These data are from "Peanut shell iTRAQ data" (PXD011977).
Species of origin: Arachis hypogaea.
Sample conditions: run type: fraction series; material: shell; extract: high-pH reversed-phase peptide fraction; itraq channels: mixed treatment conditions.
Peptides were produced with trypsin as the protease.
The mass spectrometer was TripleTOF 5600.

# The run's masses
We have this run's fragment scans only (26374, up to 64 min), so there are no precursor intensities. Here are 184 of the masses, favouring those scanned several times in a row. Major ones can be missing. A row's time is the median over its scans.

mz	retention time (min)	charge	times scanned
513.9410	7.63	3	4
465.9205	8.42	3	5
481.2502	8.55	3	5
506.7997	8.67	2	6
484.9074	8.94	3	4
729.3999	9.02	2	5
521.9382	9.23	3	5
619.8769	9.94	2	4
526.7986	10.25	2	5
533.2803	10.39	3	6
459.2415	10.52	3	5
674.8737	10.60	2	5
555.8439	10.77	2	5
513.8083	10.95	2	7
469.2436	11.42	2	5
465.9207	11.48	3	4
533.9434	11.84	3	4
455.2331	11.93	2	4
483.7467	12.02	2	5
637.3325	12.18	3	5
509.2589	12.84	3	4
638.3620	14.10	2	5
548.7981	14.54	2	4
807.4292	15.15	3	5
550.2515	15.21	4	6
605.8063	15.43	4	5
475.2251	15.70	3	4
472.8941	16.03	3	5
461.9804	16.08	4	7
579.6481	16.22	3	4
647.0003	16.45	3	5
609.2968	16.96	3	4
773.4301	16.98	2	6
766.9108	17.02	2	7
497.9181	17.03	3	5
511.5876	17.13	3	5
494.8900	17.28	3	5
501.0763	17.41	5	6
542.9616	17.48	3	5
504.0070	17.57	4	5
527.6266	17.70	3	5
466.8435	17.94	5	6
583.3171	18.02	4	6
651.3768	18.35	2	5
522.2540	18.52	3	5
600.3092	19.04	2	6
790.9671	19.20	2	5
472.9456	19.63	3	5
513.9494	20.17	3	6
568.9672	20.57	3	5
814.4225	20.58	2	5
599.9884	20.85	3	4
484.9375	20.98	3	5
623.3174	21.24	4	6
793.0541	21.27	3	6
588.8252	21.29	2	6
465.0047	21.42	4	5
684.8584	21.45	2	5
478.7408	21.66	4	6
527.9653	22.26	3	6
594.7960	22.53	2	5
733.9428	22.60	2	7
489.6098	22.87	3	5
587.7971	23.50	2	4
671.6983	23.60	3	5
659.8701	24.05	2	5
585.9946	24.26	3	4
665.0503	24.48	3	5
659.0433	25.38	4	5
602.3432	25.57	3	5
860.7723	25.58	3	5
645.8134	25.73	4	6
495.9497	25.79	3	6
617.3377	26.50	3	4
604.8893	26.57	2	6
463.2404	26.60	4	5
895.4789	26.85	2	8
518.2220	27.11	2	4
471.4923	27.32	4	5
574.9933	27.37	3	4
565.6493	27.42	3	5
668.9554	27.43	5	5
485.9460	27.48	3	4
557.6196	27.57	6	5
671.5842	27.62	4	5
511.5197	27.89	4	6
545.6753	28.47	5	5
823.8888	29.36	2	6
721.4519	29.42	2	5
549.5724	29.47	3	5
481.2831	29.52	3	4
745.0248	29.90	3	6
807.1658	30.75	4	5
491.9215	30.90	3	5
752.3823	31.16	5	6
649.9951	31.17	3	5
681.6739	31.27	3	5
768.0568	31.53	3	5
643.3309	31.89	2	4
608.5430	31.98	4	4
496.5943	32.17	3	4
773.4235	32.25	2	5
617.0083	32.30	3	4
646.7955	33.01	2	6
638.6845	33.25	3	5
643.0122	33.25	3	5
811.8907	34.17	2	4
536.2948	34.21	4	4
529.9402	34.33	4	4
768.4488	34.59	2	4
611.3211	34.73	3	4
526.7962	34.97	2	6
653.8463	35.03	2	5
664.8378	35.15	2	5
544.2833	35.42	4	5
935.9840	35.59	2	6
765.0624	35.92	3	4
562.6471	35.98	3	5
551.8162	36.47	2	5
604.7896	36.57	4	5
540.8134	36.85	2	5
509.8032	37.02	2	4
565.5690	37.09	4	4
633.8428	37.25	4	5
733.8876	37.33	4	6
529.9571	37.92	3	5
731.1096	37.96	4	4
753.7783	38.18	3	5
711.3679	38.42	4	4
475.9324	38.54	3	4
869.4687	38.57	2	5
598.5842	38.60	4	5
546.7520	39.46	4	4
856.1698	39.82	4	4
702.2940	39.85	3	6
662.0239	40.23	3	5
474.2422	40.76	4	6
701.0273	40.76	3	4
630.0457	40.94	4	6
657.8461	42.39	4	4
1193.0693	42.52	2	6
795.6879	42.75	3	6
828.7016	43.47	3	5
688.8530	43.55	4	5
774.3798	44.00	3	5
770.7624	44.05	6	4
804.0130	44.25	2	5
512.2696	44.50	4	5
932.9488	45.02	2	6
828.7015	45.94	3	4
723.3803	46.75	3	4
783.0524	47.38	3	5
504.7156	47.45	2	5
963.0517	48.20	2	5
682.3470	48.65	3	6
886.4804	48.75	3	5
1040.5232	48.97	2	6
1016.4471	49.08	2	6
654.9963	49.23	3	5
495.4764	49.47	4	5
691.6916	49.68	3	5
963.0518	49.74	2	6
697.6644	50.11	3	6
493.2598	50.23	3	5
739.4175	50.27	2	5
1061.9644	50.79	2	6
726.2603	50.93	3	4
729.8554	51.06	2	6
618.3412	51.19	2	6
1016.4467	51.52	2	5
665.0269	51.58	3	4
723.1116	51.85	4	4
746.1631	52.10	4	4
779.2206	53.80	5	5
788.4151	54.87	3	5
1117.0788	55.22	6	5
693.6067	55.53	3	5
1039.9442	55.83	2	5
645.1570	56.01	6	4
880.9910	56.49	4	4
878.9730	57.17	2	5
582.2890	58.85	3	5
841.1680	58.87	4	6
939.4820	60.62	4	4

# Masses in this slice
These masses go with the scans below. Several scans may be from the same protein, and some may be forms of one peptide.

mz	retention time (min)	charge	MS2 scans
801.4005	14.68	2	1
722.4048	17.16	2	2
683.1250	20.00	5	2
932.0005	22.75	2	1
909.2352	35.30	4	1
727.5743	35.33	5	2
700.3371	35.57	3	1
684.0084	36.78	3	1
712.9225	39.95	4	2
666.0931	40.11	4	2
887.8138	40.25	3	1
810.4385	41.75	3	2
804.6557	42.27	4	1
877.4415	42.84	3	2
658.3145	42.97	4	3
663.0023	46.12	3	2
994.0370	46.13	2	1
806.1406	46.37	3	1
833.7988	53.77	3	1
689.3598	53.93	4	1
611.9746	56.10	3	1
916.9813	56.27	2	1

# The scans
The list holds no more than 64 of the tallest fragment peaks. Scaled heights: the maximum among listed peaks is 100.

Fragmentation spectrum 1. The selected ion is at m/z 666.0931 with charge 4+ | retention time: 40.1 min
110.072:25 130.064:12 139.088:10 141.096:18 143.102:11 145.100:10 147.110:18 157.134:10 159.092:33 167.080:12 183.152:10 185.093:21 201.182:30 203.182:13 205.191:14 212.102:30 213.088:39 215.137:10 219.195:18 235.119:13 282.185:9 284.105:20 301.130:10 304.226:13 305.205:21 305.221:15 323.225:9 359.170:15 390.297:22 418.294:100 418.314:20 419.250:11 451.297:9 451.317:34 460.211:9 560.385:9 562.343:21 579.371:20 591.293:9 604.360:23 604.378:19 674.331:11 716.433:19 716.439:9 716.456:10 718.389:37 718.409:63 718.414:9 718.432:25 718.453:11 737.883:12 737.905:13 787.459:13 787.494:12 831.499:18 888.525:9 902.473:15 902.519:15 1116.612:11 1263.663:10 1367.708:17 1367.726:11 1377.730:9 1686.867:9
Peptide candidates: {"[+304.2054]-IWNLGSPDPNFTLDAHQK[+304.2054]": "99%"}
Matched peaks: {"y1": 451.317, "y2": 579.371, "y3": 716.433, "y4": 787.459, "y7": 1116.612, "y9": 1377.730, "y10²⁺": 737.905, "y12": 1686.867, "b1": 418.294, "b2": 604.378, "b3": 718.414, "b4": 831.499, "b5": 888.525, "y2-NH3": 562.343, "a1": 390.297, "int PNF": 359.170, "H immonium": 110.072, "W immonium": 159.092}

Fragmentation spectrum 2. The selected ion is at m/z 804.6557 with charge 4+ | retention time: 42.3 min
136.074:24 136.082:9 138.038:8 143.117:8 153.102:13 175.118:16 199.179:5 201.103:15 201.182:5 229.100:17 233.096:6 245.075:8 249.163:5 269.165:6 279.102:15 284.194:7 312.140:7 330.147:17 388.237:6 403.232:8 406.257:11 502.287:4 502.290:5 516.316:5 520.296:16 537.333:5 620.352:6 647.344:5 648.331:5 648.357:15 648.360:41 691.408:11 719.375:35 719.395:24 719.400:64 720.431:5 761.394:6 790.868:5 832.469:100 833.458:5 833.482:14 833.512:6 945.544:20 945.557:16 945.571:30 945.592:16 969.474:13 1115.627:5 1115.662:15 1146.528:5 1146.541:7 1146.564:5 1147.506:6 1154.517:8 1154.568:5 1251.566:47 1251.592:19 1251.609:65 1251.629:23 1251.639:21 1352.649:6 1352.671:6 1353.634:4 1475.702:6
Peptide candidates: {"[+304.2054]-TNQALIIGIYDELM[+15.9949]TPGQC[+57.0215]NM[+15.9949]IVER": "45%", "[+304.2054]-TNQALIIGIYDELM[+15.9949]TP[+15.9949]GQC[+57.0215]NMIVER": "45%"}
The fragments leave the site open.
Matched peaks under the best match: {"y1": 175.118, "y3": 403.232, "y4": 516.316, "y13²⁺": 790.868, "b1": 406.257, "b2": 520.296, "b3": 648.360, "b4": 719.400, "b5": 832.469, "b6": 945.571, "b8": 1115.662, "b2-H2O": 502.290, "int IIG": 284.194, "Y immonium": 136.074}

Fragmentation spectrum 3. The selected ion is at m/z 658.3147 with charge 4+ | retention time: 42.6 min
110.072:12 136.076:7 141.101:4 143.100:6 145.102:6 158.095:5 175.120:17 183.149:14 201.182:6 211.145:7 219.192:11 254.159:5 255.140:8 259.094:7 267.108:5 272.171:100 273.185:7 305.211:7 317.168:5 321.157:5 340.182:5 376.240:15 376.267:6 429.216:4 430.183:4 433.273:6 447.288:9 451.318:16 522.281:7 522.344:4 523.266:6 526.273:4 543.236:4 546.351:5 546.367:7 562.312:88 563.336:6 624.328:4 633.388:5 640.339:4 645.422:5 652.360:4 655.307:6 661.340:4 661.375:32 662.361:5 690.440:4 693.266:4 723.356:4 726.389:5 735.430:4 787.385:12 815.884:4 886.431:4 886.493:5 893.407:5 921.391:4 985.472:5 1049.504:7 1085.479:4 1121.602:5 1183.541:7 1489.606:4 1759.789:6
Peptide candidates: {"[+304.2054]-AADVPIEWEEHYVGTEIDPR": "90%"}
Matched peaks: {"y1": 175.120, "y2": 272.171, "y7": 787.385, "y13²⁺": 815.884, "y14": 1759.789, "y16²⁺": 985.472, "b2": 447.288, "b3": 562.312, "b4": 661.375, "y1-NH3": 158.095, "y2-H2O": 254.159, "y2-NH3": 255.140, "a4": 633.388, "int PI-CO": 183.149, "int PI": 211.145, "int EE": 259.094, "int EH": 267.108, "int PIEWE": 655.307, "H immonium": 110.072, "Y immonium": 136.076, "cleaved tag": 305.211}

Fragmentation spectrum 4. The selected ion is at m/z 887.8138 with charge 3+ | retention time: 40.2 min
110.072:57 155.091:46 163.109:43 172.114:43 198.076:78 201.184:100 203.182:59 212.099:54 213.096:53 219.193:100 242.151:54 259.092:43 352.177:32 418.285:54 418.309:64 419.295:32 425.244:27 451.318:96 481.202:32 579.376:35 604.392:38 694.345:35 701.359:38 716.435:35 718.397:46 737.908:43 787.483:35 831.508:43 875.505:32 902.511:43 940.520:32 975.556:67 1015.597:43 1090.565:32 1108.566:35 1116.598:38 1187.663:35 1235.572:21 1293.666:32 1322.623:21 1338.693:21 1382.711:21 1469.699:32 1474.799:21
The same neutral mass as scan 1, in a different charge state and at about the same time. Recurring here: scan 1's b4, y1, y2, y3 and y10²⁺.
Peptide candidates: {"[+304.2054]-IWNLGSPDPNFTLDAHQK[+304.2054]": "99%"}
Matched peaks: {"y1": 451.318, "y2": 579.376, "y3": 716.435, "y4": 787.483, "y5": 902.511, "y6": 1015.597, "y10": 1474.799, "y10²⁺": 737.908, "b4": 831.508, "b6": 975.556, "H immonium": 110.072}

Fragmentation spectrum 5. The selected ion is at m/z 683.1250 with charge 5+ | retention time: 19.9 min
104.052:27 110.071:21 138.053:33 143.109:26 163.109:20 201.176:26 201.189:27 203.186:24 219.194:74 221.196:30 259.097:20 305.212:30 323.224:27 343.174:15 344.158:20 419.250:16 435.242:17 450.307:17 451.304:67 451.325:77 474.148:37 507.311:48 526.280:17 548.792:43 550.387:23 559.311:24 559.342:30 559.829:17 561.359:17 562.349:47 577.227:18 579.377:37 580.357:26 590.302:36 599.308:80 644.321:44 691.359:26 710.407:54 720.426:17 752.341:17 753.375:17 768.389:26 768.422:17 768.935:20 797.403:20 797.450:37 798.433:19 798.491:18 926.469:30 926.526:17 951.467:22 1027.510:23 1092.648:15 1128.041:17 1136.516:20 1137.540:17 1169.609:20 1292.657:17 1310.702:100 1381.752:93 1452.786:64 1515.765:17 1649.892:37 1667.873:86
Peptide candidates: {"[+304.2054]-SHDRPAQTLAATNMNDEDLTESMQK[+304.2054]": "99%"}
Matched peaks: {"y1": 451.325, "y2": 579.377, "y3": 710.407, "y4": 797.450, "b3": 644.321, "b7²⁺": 548.792, "b8²⁺": 599.308, "b9": 1310.702, "b10": 1381.752, "b11": 1452.786, "b13": 1667.873, "b18²⁺": 1136.516, "y2-NH3": 562.349, "b8-H2O²⁺": 590.302, "b12-H2O²⁺": 768.422, "b13-H2O": 1649.892, "b18-NH3²⁺": 1128.041, "int NDED": 474.148, "M immonium": 104.052, "H immonium": 110.071, "cleaved tag": 305.212}

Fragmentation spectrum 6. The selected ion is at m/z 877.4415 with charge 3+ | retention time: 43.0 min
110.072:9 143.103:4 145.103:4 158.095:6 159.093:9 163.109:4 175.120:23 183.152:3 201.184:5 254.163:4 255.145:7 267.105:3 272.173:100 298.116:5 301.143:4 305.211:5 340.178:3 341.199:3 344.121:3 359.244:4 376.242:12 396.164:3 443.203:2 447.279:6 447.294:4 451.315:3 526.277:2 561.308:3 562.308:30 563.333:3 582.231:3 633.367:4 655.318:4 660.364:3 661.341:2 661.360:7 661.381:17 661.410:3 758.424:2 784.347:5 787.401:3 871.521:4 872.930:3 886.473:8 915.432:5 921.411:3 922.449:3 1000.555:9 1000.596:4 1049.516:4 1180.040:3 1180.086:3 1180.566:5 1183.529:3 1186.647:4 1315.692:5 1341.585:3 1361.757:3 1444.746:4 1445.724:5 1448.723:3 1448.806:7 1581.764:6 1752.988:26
The same neutral mass as scan 3, at another charge and at about the same time. Recurring here: that scan's b2, b3, b4, y1, y2 and y7.
Peptide candidates: {"[+304.2054]-AADVPIEWEEHYVGTEIDPR": "99%"}
Matched peaks: {"y1": 175.120, "y2": 272.173, "y7": 787.401, "y8": 886.473, "y9": 1049.516, "b1": 376.242, "b2": 447.294, "b3": 562.308, "b4": 661.381, "b5": 758.424, "b6": 871.521, "b7": 1000.555, "b8": 1186.647, "b9": 1315.692, "b10": 1444.746, "b11": 1581.764, "b12²⁺": 872.930, "b13²⁺": 922.449, "b18²⁺": 1180.086, "y1-NH3": 158.095, "y2-H2O": 254.163, "y2-NH3": 255.145, "int WEEH": 582.231, "H immonium": 110.072, "W immonium": 159.093, "cleaved tag": 305.211}

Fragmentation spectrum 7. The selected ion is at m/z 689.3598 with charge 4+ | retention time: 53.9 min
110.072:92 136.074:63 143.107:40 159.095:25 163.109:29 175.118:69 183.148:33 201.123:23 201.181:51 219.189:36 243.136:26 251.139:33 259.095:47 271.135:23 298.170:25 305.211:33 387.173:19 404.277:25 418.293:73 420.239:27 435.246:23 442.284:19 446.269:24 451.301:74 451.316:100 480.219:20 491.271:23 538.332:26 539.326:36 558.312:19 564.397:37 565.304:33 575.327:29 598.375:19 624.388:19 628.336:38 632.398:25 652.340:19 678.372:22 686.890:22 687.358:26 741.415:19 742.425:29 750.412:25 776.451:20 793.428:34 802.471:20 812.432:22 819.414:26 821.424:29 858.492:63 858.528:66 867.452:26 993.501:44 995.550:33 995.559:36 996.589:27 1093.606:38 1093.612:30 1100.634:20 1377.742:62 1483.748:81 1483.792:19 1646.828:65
Peptide candidates: {"[+304.2054]-LQPRPEDDVEYLHGILESIAR": "90%"}
Matched peaks: {"y1": 175.118, "y4": 446.269, "y8": 858.492, "y9": 995.559, "y13²⁺": 750.412, "b1": 418.293, "b8²⁺": 628.336, "b10": 1483.748, "b11": 1646.828, "y13-H2O²⁺": 741.415, "H immonium": 110.072, "Y immonium": 136.074, "cleaved tag": 305.211}

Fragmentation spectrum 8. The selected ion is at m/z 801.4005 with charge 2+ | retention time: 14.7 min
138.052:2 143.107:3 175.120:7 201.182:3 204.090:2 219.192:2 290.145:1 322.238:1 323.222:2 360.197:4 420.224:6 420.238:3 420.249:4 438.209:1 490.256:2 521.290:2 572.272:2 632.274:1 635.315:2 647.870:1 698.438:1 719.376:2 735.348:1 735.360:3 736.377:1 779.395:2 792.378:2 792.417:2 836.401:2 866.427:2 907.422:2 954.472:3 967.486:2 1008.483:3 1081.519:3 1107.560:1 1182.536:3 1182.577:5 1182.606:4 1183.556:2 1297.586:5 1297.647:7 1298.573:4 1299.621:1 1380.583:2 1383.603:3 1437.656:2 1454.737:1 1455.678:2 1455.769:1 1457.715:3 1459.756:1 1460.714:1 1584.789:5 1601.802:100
Peptide candidates: {"[+304.2054]-DTNTFASASLDR": "90%"}
Matched peaks: {"y1": 175.120, "y2": 290.145, "y4": 490.256, "y7": 719.376, "y8": 866.427, "y9": 967.486, "y10": 1081.519, "y11": 1182.577, "b1": 420.238, "b2": 521.290, "b4": 736.377, "b6": 954.472, "precursor-H2O²⁺": 792.417, "precursor": 1601.802}

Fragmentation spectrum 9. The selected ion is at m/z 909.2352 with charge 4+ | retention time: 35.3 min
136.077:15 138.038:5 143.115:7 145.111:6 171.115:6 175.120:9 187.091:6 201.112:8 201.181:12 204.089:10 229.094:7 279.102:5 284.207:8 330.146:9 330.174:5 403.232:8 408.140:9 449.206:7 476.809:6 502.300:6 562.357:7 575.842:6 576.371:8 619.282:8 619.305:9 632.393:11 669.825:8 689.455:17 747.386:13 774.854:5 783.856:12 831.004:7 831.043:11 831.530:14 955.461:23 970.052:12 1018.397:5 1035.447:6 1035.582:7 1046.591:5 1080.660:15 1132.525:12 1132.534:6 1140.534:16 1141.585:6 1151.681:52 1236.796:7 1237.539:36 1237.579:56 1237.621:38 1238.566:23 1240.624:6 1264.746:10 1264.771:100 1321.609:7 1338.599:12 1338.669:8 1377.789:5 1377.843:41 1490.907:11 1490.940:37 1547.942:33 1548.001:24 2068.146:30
Peptide candidates: unassigned

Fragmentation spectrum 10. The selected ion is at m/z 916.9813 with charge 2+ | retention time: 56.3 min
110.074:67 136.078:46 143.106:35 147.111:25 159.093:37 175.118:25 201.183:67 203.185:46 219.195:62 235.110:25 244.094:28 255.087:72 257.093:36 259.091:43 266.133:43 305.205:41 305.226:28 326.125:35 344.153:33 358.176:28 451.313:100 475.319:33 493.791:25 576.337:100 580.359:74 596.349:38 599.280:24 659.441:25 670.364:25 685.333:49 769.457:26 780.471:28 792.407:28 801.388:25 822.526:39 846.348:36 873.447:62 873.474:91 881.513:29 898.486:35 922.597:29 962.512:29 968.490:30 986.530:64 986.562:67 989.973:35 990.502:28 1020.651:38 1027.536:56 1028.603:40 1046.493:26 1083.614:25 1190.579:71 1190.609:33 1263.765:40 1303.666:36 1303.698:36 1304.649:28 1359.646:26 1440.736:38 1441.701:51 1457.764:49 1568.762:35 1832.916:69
Peptide candidates: {"[+304.2054]-YTTVEEYLHQFV": "98%"}
Matched peaks: {"b3": 670.364, "b5": 898.486, "b6": 1027.536, "b7": 1190.579, "b8": 1303.666, "b9": 1440.736, "b10": 1568.762, "y8-H2O": 1046.493, "H immonium": 110.074, "Y immonium": 136.078}

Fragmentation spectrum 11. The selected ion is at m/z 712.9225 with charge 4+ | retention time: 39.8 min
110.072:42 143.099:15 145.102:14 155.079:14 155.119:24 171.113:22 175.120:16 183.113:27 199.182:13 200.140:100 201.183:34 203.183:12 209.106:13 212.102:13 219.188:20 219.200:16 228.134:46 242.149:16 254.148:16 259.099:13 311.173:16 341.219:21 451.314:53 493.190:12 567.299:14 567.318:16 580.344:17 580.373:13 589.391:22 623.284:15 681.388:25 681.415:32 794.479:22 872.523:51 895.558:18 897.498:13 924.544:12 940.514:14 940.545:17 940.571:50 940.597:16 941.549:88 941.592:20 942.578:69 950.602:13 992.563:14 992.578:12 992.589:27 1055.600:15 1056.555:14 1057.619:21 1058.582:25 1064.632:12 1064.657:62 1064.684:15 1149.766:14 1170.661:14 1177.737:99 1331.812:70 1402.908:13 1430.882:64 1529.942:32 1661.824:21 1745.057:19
Peptide candidates: {"[+304.2054]-K[+304.2054]NVNLPGVVVDLPTLTEK[+304.2054]": "99%"}
Matched peaks: {"y1": 451.314, "y4": 794.479, "y6": 992.589, "b4": 1064.657, "b5": 1177.737, "b7": 1331.812, "b8": 1430.882, "b9": 1529.942, "b11²⁺": 872.523, "b5-H2O²⁺": 580.373, "int PGV": 254.148}

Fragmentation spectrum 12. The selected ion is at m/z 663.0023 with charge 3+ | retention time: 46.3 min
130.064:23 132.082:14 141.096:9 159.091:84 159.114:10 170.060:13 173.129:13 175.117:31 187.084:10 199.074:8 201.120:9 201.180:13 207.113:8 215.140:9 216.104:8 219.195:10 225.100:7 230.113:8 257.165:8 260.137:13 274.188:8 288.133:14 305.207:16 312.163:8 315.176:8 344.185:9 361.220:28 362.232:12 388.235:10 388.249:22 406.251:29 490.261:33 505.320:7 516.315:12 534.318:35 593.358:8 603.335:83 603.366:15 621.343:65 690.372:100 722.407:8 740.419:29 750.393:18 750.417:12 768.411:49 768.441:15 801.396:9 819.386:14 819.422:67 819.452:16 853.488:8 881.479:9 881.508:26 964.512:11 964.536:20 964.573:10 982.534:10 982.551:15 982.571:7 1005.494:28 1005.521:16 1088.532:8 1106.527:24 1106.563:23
Peptide candidates: {"[+304.2054]-TQSFLTWESLESVR": "99%"}
Matched peaks: {"y1": 175.117, "y2": 274.188, "y3": 361.220, "y4": 490.261, "y5": 603.335, "y6": 690.372, "y7": 819.422, "y8": 1005.494, "y9": 1106.563, "b2": 534.318, "b3": 621.343, "b4": 768.411, "b5": 881.508, "b6": 982.551, "y2-NH3": 257.165, "y7-H2O": 801.396, "y9-H2O": 1088.532, "b2-H2O": 516.315, "b4-H2O": 750.417, "b6-H2O": 964.536, "a3": 593.358, "a4": 740.419, "int LT": 215.140, "int TW-CO": 260.137, "int TW": 288.133, "W immonium": 159.091}

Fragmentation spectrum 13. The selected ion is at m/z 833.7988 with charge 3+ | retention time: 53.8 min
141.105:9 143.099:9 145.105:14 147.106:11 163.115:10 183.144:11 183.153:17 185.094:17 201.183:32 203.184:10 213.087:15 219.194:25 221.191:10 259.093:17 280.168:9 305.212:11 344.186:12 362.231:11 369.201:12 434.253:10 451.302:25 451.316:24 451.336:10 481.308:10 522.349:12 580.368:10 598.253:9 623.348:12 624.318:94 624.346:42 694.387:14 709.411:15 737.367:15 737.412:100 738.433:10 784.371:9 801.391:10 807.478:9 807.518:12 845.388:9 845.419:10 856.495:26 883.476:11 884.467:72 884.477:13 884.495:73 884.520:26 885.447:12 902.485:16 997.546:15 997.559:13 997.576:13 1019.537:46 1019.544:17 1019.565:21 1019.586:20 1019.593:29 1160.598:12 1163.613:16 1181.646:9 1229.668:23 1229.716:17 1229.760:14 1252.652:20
Peptide candidates: {"[+304.2054]-GFDLFITTAPIPDLNEK[+304.2054]": "99%"}
Matched peaks: {"y1": 451.316, "y2": 580.368, "y4": 807.478, "y6": 1019.565, "y8": 1229.716, "b1": 362.231, "b3": 624.318, "b4": 737.412, "b5": 884.477, "b6": 997.559, "b8-H2O": 1181.646, "a2": 481.308, "a4": 709.411, "cleaved tag": 305.212}

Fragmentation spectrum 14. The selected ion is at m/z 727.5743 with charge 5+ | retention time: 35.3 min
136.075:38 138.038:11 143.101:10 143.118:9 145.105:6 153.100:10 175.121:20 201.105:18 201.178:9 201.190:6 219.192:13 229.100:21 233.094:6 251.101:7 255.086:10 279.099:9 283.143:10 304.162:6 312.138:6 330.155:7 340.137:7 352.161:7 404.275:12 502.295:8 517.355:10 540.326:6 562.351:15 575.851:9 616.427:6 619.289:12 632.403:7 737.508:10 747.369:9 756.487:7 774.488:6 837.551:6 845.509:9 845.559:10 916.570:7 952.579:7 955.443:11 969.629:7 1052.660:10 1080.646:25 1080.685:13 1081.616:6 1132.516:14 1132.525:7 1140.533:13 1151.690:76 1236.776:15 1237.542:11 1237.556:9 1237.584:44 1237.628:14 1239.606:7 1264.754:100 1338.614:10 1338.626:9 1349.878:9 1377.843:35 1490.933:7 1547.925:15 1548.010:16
Peptide candidates: {"[+304.2054]-K[+304.2054]TNQALIIGIYDELM[+15.9949]TPGQC[+57.0215]NMIVER via the M+2 peak": "30%", "[+304.2054]-K[+304.2054]TNQALIIGIYDELMTPGQC[+57.0215]NM[+15.9949]IVER via the M+2 peak": "25%", "[+304.2054]-K[+304.2054]TNQALIIGIYDELM[+15.9949]TPGQC[+57.0215]N[+0.9840]MIVER via the M+1 peak": "15%", "[+304.2054]-K[+304.2054]TNQALIIGIYDELM[+15.9949]TPGQ[+0.9840]C[+57.0215]NMIVER via the M+1 peak": "5%", "other": "25%"}
Matched peaks under the best match: {"y1": 175.121, "y2": 304.162, "b1": 737.508, "b3": 952.579, "b4": 1080.646, "b5": 1151.690, "b6": 1264.754, "b7": 1377.843, "b8": 1490.933, "b9²⁺": 774.488, "a4": 1052.660, "a6": 1236.776, "Y immonium": 136.075}

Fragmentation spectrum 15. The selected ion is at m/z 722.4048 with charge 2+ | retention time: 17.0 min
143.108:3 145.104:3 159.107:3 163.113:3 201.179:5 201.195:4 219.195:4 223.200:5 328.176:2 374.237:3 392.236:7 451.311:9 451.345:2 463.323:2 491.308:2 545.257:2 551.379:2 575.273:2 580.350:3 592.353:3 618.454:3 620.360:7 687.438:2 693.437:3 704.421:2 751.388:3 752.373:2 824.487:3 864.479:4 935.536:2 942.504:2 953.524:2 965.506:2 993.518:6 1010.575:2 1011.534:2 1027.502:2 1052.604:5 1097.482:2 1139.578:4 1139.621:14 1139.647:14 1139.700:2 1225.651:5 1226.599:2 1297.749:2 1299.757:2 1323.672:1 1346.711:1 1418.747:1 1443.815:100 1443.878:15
Peptide candidates: {"[+304.2054]-SVEMLEK[+304.2054]": "99%"}
Matched peaks: {"y1": 451.311, "y2": 580.350, "y3": 693.437, "y4": 824.487, "y5": 953.524, "y6": 1052.604, "b2": 491.308, "b3": 620.360, "b4": 751.388, "b5": 864.479, "b6": 993.518, "a2": 463.323, "a3": 592.353}

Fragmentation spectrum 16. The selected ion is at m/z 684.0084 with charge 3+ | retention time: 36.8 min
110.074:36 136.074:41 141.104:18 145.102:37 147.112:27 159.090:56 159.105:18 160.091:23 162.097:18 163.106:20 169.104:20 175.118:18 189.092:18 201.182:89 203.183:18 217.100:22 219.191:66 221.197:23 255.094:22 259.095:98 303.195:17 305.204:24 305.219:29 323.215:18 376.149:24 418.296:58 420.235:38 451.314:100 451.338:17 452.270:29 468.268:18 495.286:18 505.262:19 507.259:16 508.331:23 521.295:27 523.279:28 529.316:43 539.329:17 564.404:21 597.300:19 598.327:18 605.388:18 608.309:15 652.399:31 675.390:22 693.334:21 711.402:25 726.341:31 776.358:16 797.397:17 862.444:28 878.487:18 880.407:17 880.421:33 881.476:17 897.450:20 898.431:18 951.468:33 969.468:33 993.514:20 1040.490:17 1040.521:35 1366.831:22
Peptide candidates: {"[+304.2054]-YEEATAALGEMEK[+304.2054]": "99%"}
Matched peaks: {"y1": 451.314, "y3": 711.402, "y5": 897.450, "b1": 468.268, "b2": 597.300, "b3": 726.341, "b4": 797.397, "b5": 898.431, "b6": 969.468, "b7": 1040.521, "y6-NH3": 993.514, "b5-H2O": 880.421, "b6-H2O": 951.468, "Y immonium": 136.074}

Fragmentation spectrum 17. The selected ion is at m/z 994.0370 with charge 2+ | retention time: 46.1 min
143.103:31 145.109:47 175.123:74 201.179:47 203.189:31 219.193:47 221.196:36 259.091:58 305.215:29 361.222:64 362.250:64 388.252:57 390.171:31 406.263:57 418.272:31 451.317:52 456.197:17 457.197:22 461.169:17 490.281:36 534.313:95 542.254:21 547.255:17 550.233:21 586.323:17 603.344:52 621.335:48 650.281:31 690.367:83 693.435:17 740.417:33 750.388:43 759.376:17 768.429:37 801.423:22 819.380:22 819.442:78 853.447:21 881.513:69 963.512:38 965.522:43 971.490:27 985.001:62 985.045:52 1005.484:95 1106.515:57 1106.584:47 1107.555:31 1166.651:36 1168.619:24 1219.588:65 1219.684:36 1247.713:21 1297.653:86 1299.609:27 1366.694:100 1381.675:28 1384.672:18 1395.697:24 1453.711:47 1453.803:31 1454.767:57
Same neutral mass as scan 12, in a different charge state and at about the same time. The peaks in common include scan 12's b2, b3, b5, y3, y5, y6 and y8.
Peptide candidates: {"[+304.2054]-TQSFLTWESLESVR": "99%"}
Matched peaks: {"y3": 361.222, "y5": 603.344, "y6": 690.367, "y8": 1005.484, "y11": 1366.694, "y12": 1453.711, "b1": 406.263, "b2": 534.313, "b3": 621.335, "b4": 768.429, "b5": 881.513, "b7": 1168.619, "b8": 1297.653, "b9": 1384.672, "y5-NH3": 586.323, "y7-H2O": 801.423, "b6-NH3": 965.522, "a4": 740.417, "precursor-H2O²⁺": 985.001}

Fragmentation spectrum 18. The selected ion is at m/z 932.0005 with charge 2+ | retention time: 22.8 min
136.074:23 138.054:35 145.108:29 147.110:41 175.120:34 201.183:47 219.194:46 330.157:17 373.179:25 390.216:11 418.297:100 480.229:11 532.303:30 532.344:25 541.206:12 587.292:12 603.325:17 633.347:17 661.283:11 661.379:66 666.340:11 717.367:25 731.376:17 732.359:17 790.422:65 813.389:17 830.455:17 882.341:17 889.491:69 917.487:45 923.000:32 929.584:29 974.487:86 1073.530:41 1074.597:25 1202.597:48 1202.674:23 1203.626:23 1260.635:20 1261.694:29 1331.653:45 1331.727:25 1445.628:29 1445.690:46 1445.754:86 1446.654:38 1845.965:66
Peptide candidates: {"[+304.2054]-LNEEVGSVQAAASQR": "99%"}
Matched peaks: {"y1": 175.120, "y3": 390.216, "y6": 603.325, "y7": 731.376, "y8": 830.455, "y9": 917.487, "y10": 974.487, "y12": 1202.597, "y13": 1331.653, "y13²⁺": 666.340, "y14": 1445.690, "b1": 418.297, "b2": 532.344, "b3": 661.379, "b4": 790.422, "b5": 889.491, "b10": 1331.727, "y3-NH3": 373.179, "precursor-H2O²⁺": 923.000}

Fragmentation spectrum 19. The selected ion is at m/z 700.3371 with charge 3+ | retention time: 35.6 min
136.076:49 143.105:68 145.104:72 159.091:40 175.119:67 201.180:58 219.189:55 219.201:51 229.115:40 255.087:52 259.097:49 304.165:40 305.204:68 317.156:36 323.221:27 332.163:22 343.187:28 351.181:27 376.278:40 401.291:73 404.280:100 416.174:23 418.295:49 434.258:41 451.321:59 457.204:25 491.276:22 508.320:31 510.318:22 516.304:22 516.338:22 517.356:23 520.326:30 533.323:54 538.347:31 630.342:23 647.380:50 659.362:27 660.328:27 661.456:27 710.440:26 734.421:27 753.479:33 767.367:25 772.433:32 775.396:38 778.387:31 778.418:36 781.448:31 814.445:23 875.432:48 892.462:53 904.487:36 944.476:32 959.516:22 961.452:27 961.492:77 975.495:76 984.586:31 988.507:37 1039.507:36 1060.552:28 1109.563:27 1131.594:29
Peptide candidates: {"[+304.2054]-VENQEGVM[+15.9949]NFDDILR": "99%"}
Matched peaks: {"y1": 175.119, "y3": 401.291, "y4": 516.304, "y6": 778.418, "y7": 892.462, "y8": 1039.507, "b1": 404.280, "b2": 533.323, "b6": 961.492, "b7": 1060.552, "y7-NH3": 875.432, "y8-CH4SO": 975.495, "b3-NH3": 630.342, "b6-NH3": 944.476}

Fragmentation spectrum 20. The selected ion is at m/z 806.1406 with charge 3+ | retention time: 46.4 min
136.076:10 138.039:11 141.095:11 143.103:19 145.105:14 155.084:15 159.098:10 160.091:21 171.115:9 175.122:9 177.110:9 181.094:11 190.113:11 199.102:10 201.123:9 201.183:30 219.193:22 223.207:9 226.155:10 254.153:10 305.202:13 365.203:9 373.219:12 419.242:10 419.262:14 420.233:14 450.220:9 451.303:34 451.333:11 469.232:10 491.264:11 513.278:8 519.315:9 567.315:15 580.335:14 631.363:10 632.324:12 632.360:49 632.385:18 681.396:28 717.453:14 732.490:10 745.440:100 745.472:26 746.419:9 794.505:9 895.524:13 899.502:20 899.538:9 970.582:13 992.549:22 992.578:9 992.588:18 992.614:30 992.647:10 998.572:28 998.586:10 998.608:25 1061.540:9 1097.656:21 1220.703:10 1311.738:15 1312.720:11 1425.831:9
Peptide candidates: {"[+304.2054]-NVNLPGVVVDLPTLTEK[+304.2054]": "99%"}
Matched peaks: {"y3": 681.396, "y4": 794.505, "y5": 895.524, "y6": 992.588, "y8": 1220.703, "b1": 419.262, "b3": 632.360, "b4": 745.440, "b6": 899.538, "b7": 998.586, "b8": 1097.656, "b10": 1311.738, "a4": 717.453}

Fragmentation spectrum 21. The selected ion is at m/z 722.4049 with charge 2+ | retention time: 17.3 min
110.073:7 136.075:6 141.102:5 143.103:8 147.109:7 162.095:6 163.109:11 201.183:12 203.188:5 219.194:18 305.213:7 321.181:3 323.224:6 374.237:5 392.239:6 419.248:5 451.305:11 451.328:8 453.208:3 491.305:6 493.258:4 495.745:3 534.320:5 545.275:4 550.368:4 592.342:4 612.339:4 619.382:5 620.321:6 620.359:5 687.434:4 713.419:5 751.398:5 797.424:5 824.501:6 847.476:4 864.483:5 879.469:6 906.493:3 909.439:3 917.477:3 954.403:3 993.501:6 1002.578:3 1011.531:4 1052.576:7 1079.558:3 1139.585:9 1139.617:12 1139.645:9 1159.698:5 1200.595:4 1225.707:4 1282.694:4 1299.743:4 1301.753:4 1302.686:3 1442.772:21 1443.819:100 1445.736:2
Same precursor as scan 15 and at about the same time. The peaks in common include that scan's b2, b3, b4, b5 and y4.
Peptide candidates: {"[+304.2054]-SVEMLEK[+304.2054]": "90%"}
Matched peaks: {"y4": 824.501, "y6": 1052.576, "b1": 392.239, "b2": 491.305, "b3": 620.359, "b4": 751.398, "b5": 864.483, "precursor-H2O²⁺": 713.419, "cleaved tag": 305.213}

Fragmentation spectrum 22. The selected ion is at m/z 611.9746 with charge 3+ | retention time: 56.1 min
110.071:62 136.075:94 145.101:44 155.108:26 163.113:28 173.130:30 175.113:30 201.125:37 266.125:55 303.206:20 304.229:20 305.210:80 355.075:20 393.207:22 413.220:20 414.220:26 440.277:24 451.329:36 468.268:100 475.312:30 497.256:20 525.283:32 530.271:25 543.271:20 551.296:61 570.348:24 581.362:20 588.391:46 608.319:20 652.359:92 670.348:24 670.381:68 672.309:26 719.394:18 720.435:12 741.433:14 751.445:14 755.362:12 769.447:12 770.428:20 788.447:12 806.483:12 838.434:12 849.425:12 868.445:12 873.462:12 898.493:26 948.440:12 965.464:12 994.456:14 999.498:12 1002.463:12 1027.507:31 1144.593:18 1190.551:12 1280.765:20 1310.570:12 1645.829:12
Peptide candidates: {"[+304.2054]-YTTVEEYLHQFV via the M+1 peak": "99%"}
Matched peaks: {"y3": 393.207, "y4": 530.271, "b1": 468.268, "b3": 670.381, "b4": 769.447, "b5": 898.493, "b6": 1027.507, "b3-H2O": 652.359, "b11-H2O²⁺": 849.425, "a1": 440.277, "H immonium": 110.071, "Y immonium": 136.075, "cleaved tag": 305.210}

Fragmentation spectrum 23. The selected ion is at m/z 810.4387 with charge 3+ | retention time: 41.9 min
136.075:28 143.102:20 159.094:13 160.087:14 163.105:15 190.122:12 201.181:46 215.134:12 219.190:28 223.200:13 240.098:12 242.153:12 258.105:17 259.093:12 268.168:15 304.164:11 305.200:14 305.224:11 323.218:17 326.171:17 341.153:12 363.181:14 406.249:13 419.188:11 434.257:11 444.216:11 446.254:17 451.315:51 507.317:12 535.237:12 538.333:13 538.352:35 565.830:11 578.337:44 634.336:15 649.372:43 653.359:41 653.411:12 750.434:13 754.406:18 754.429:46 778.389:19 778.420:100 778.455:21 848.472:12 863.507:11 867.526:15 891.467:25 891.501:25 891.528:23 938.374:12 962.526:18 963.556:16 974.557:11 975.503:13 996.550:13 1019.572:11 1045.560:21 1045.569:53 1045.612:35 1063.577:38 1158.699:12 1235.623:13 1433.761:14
Peptide candidates: {"[+304.2054]-TTAAELATIQEELTN[+0.9840]SK[+304.2054]": "98%"}
Matched peaks: {"y1": 451.315, "y2": 538.352, "y4": 754.429, "y5": 867.526, "y5²⁺": 434.257, "y6": 996.550, "b2": 507.317, "b3": 578.337, "b4": 649.372, "b5": 778.420, "b6": 891.501, "b7": 962.526, "b8": 1063.577, "b11": 1433.761, "y8-H2O": 1235.623, "b8-H2O": 1045.569, "a6": 863.507}

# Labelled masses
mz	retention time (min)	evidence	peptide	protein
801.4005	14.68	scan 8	[+304.2054]-DTNTFASASLDR	Coatomer subunit beta' (A0A445CII9)
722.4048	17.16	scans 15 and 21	[+304.2054]-SVEMLEK[+304.2054]	Pyruvate kinase (A0A445D3V5)
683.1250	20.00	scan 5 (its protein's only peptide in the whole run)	[+304.2054]-SHDRPAQTLAATNMNDEDLTESMQK[+304.2054]	5'-nucleotidase domain-containing protein (A0A445EKR7) (rests on one peptide)
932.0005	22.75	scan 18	[+304.2054]-LNEEVGSVQAAASQR	WIT1/2 N-terminal helical bundle domain-containing protein (A0A445E2K3)
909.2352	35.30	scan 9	not assigned	-
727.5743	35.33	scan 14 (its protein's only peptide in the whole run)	[+304.2054]-K[+304.2054]TNQALIIGIYDELM[+15.9949]TPGQC[+57.0215]NMIVER via the M+2 peak (only a guess)	Profilin (A0A444YVA5), if the peptide is right (rests on one peptide)
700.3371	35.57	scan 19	[+304.2054]-VENQEGVM[+15.9949]NFDDILR	Pyruvate kinase (A0A445D3V5)
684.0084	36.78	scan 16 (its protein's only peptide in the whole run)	[+304.2054]-YEEATAALGEMEK[+304.2054]	TBC1 domain family member 9B (A0A444XU18) (rests on one peptide)
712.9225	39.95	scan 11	[+304.2054]-K[+304.2054]NVNLPGVVVDLPTLTEK[+304.2054]	Pyruvate kinase (A0A445D3V5)
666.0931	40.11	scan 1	[+304.2054]-IWNLGSPDPNFTLDAHQK[+304.2054]	Coatomer subunit beta' (A0A445CII9)
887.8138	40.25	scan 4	[+304.2054]-IWNLGSPDPNFTLDAHQK[+304.2054]	Coatomer subunit beta' (A0A445CII9)
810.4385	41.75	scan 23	[+304.2054]-TTAAELATIQEELTN[+0.9840]SK[+304.2054]	WIT1/2 N-terminal helical bundle domain-containing protein (A0A445E2K3)
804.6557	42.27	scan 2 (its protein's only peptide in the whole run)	[+304.2054]-TNQALIIGIYDELM[+15.9949]TPGQC[+57.0215]NM[+15.9949]IVER (site uncertain)	Profilin (A0A444YVA5) (rests on one peptide)
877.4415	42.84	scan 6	[+304.2054]-AADVPIEWEEHYVGTEIDPR	Isocitrate dehydrogenase [NAD] catalytic subunit 5 (A0A445BPN2)
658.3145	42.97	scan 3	[+304.2054]-AADVPIEWEEHYVGTEIDPR	Isocitrate dehydrogenase [NAD] catalytic subunit 5 (A0A445BPN2)
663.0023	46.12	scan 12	[+304.2054]-TQSFLTWESLESVR	Isocitrate dehydrogenase [NAD] catalytic subunit 5 (A0A445BPN2)
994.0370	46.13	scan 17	[+304.2054]-TQSFLTWESLESVR	Isocitrate dehydrogenase [NAD] catalytic subunit 5 (A0A445BPN2)
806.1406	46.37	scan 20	[+304.2054]-NVNLPGVVVDLPTLTEK[+304.2054]	Pyruvate kinase (A0A445D3V5)
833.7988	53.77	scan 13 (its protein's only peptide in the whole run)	[+304.2054]-GFDLFITTAPIPDLNEK[+304.2054]	PPIase cyclophilin-type domain-containing protein (A0A444XSF3) (rests on one peptide)
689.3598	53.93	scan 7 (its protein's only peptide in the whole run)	[+304.2054]-LQPRPEDDVEYLHGILESIAR	D-ribulose kinase (A0A445A8G4) (rests on one peptide)
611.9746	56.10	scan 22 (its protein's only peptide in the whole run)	[+304.2054]-YTTVEEYLHQFV via the M+1 peak	NmrA-like domain-containing protein (A0A445CBX6) (rests on one peptide)
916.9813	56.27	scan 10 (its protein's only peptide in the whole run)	[+304.2054]-YTTVEEYLHQFV	NmrA-like domain-containing protein (A0A445CBX6) (rests on one peptide)

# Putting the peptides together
- Scans 1, 4 and 8: 2 peptides of Coatomer subunit beta' (Ahy_A07g037365, A0A445CII9). These scans cover residues 199-210 and 214-231 of its 863 residues.
- Scans 3, 6, 12 and 17: 2 peptides of Isocitrate dehydrogenase [NAD] catalytic subunit 5 (Ahy_A09g046387, A0A445BPN2). These scans cover residues 55-88 of its 361 residues.
- Scans 11, 15, 19, 20 and 21: 4 peptides of Pyruvate kinase (Ahy_A05g023588, A0A445D3V5). These scans cover residues 34-40, 176-193 and 241-255 of its 510 residues.
- Scans 18 and 23: 2 peptides of WIT1/2 N-terminal helical bundle domain-containing protein (Ahy_A03g016214, A0A445E2K3). These scans cover residues 272-288 and 1167-1181 of its 1357 residues.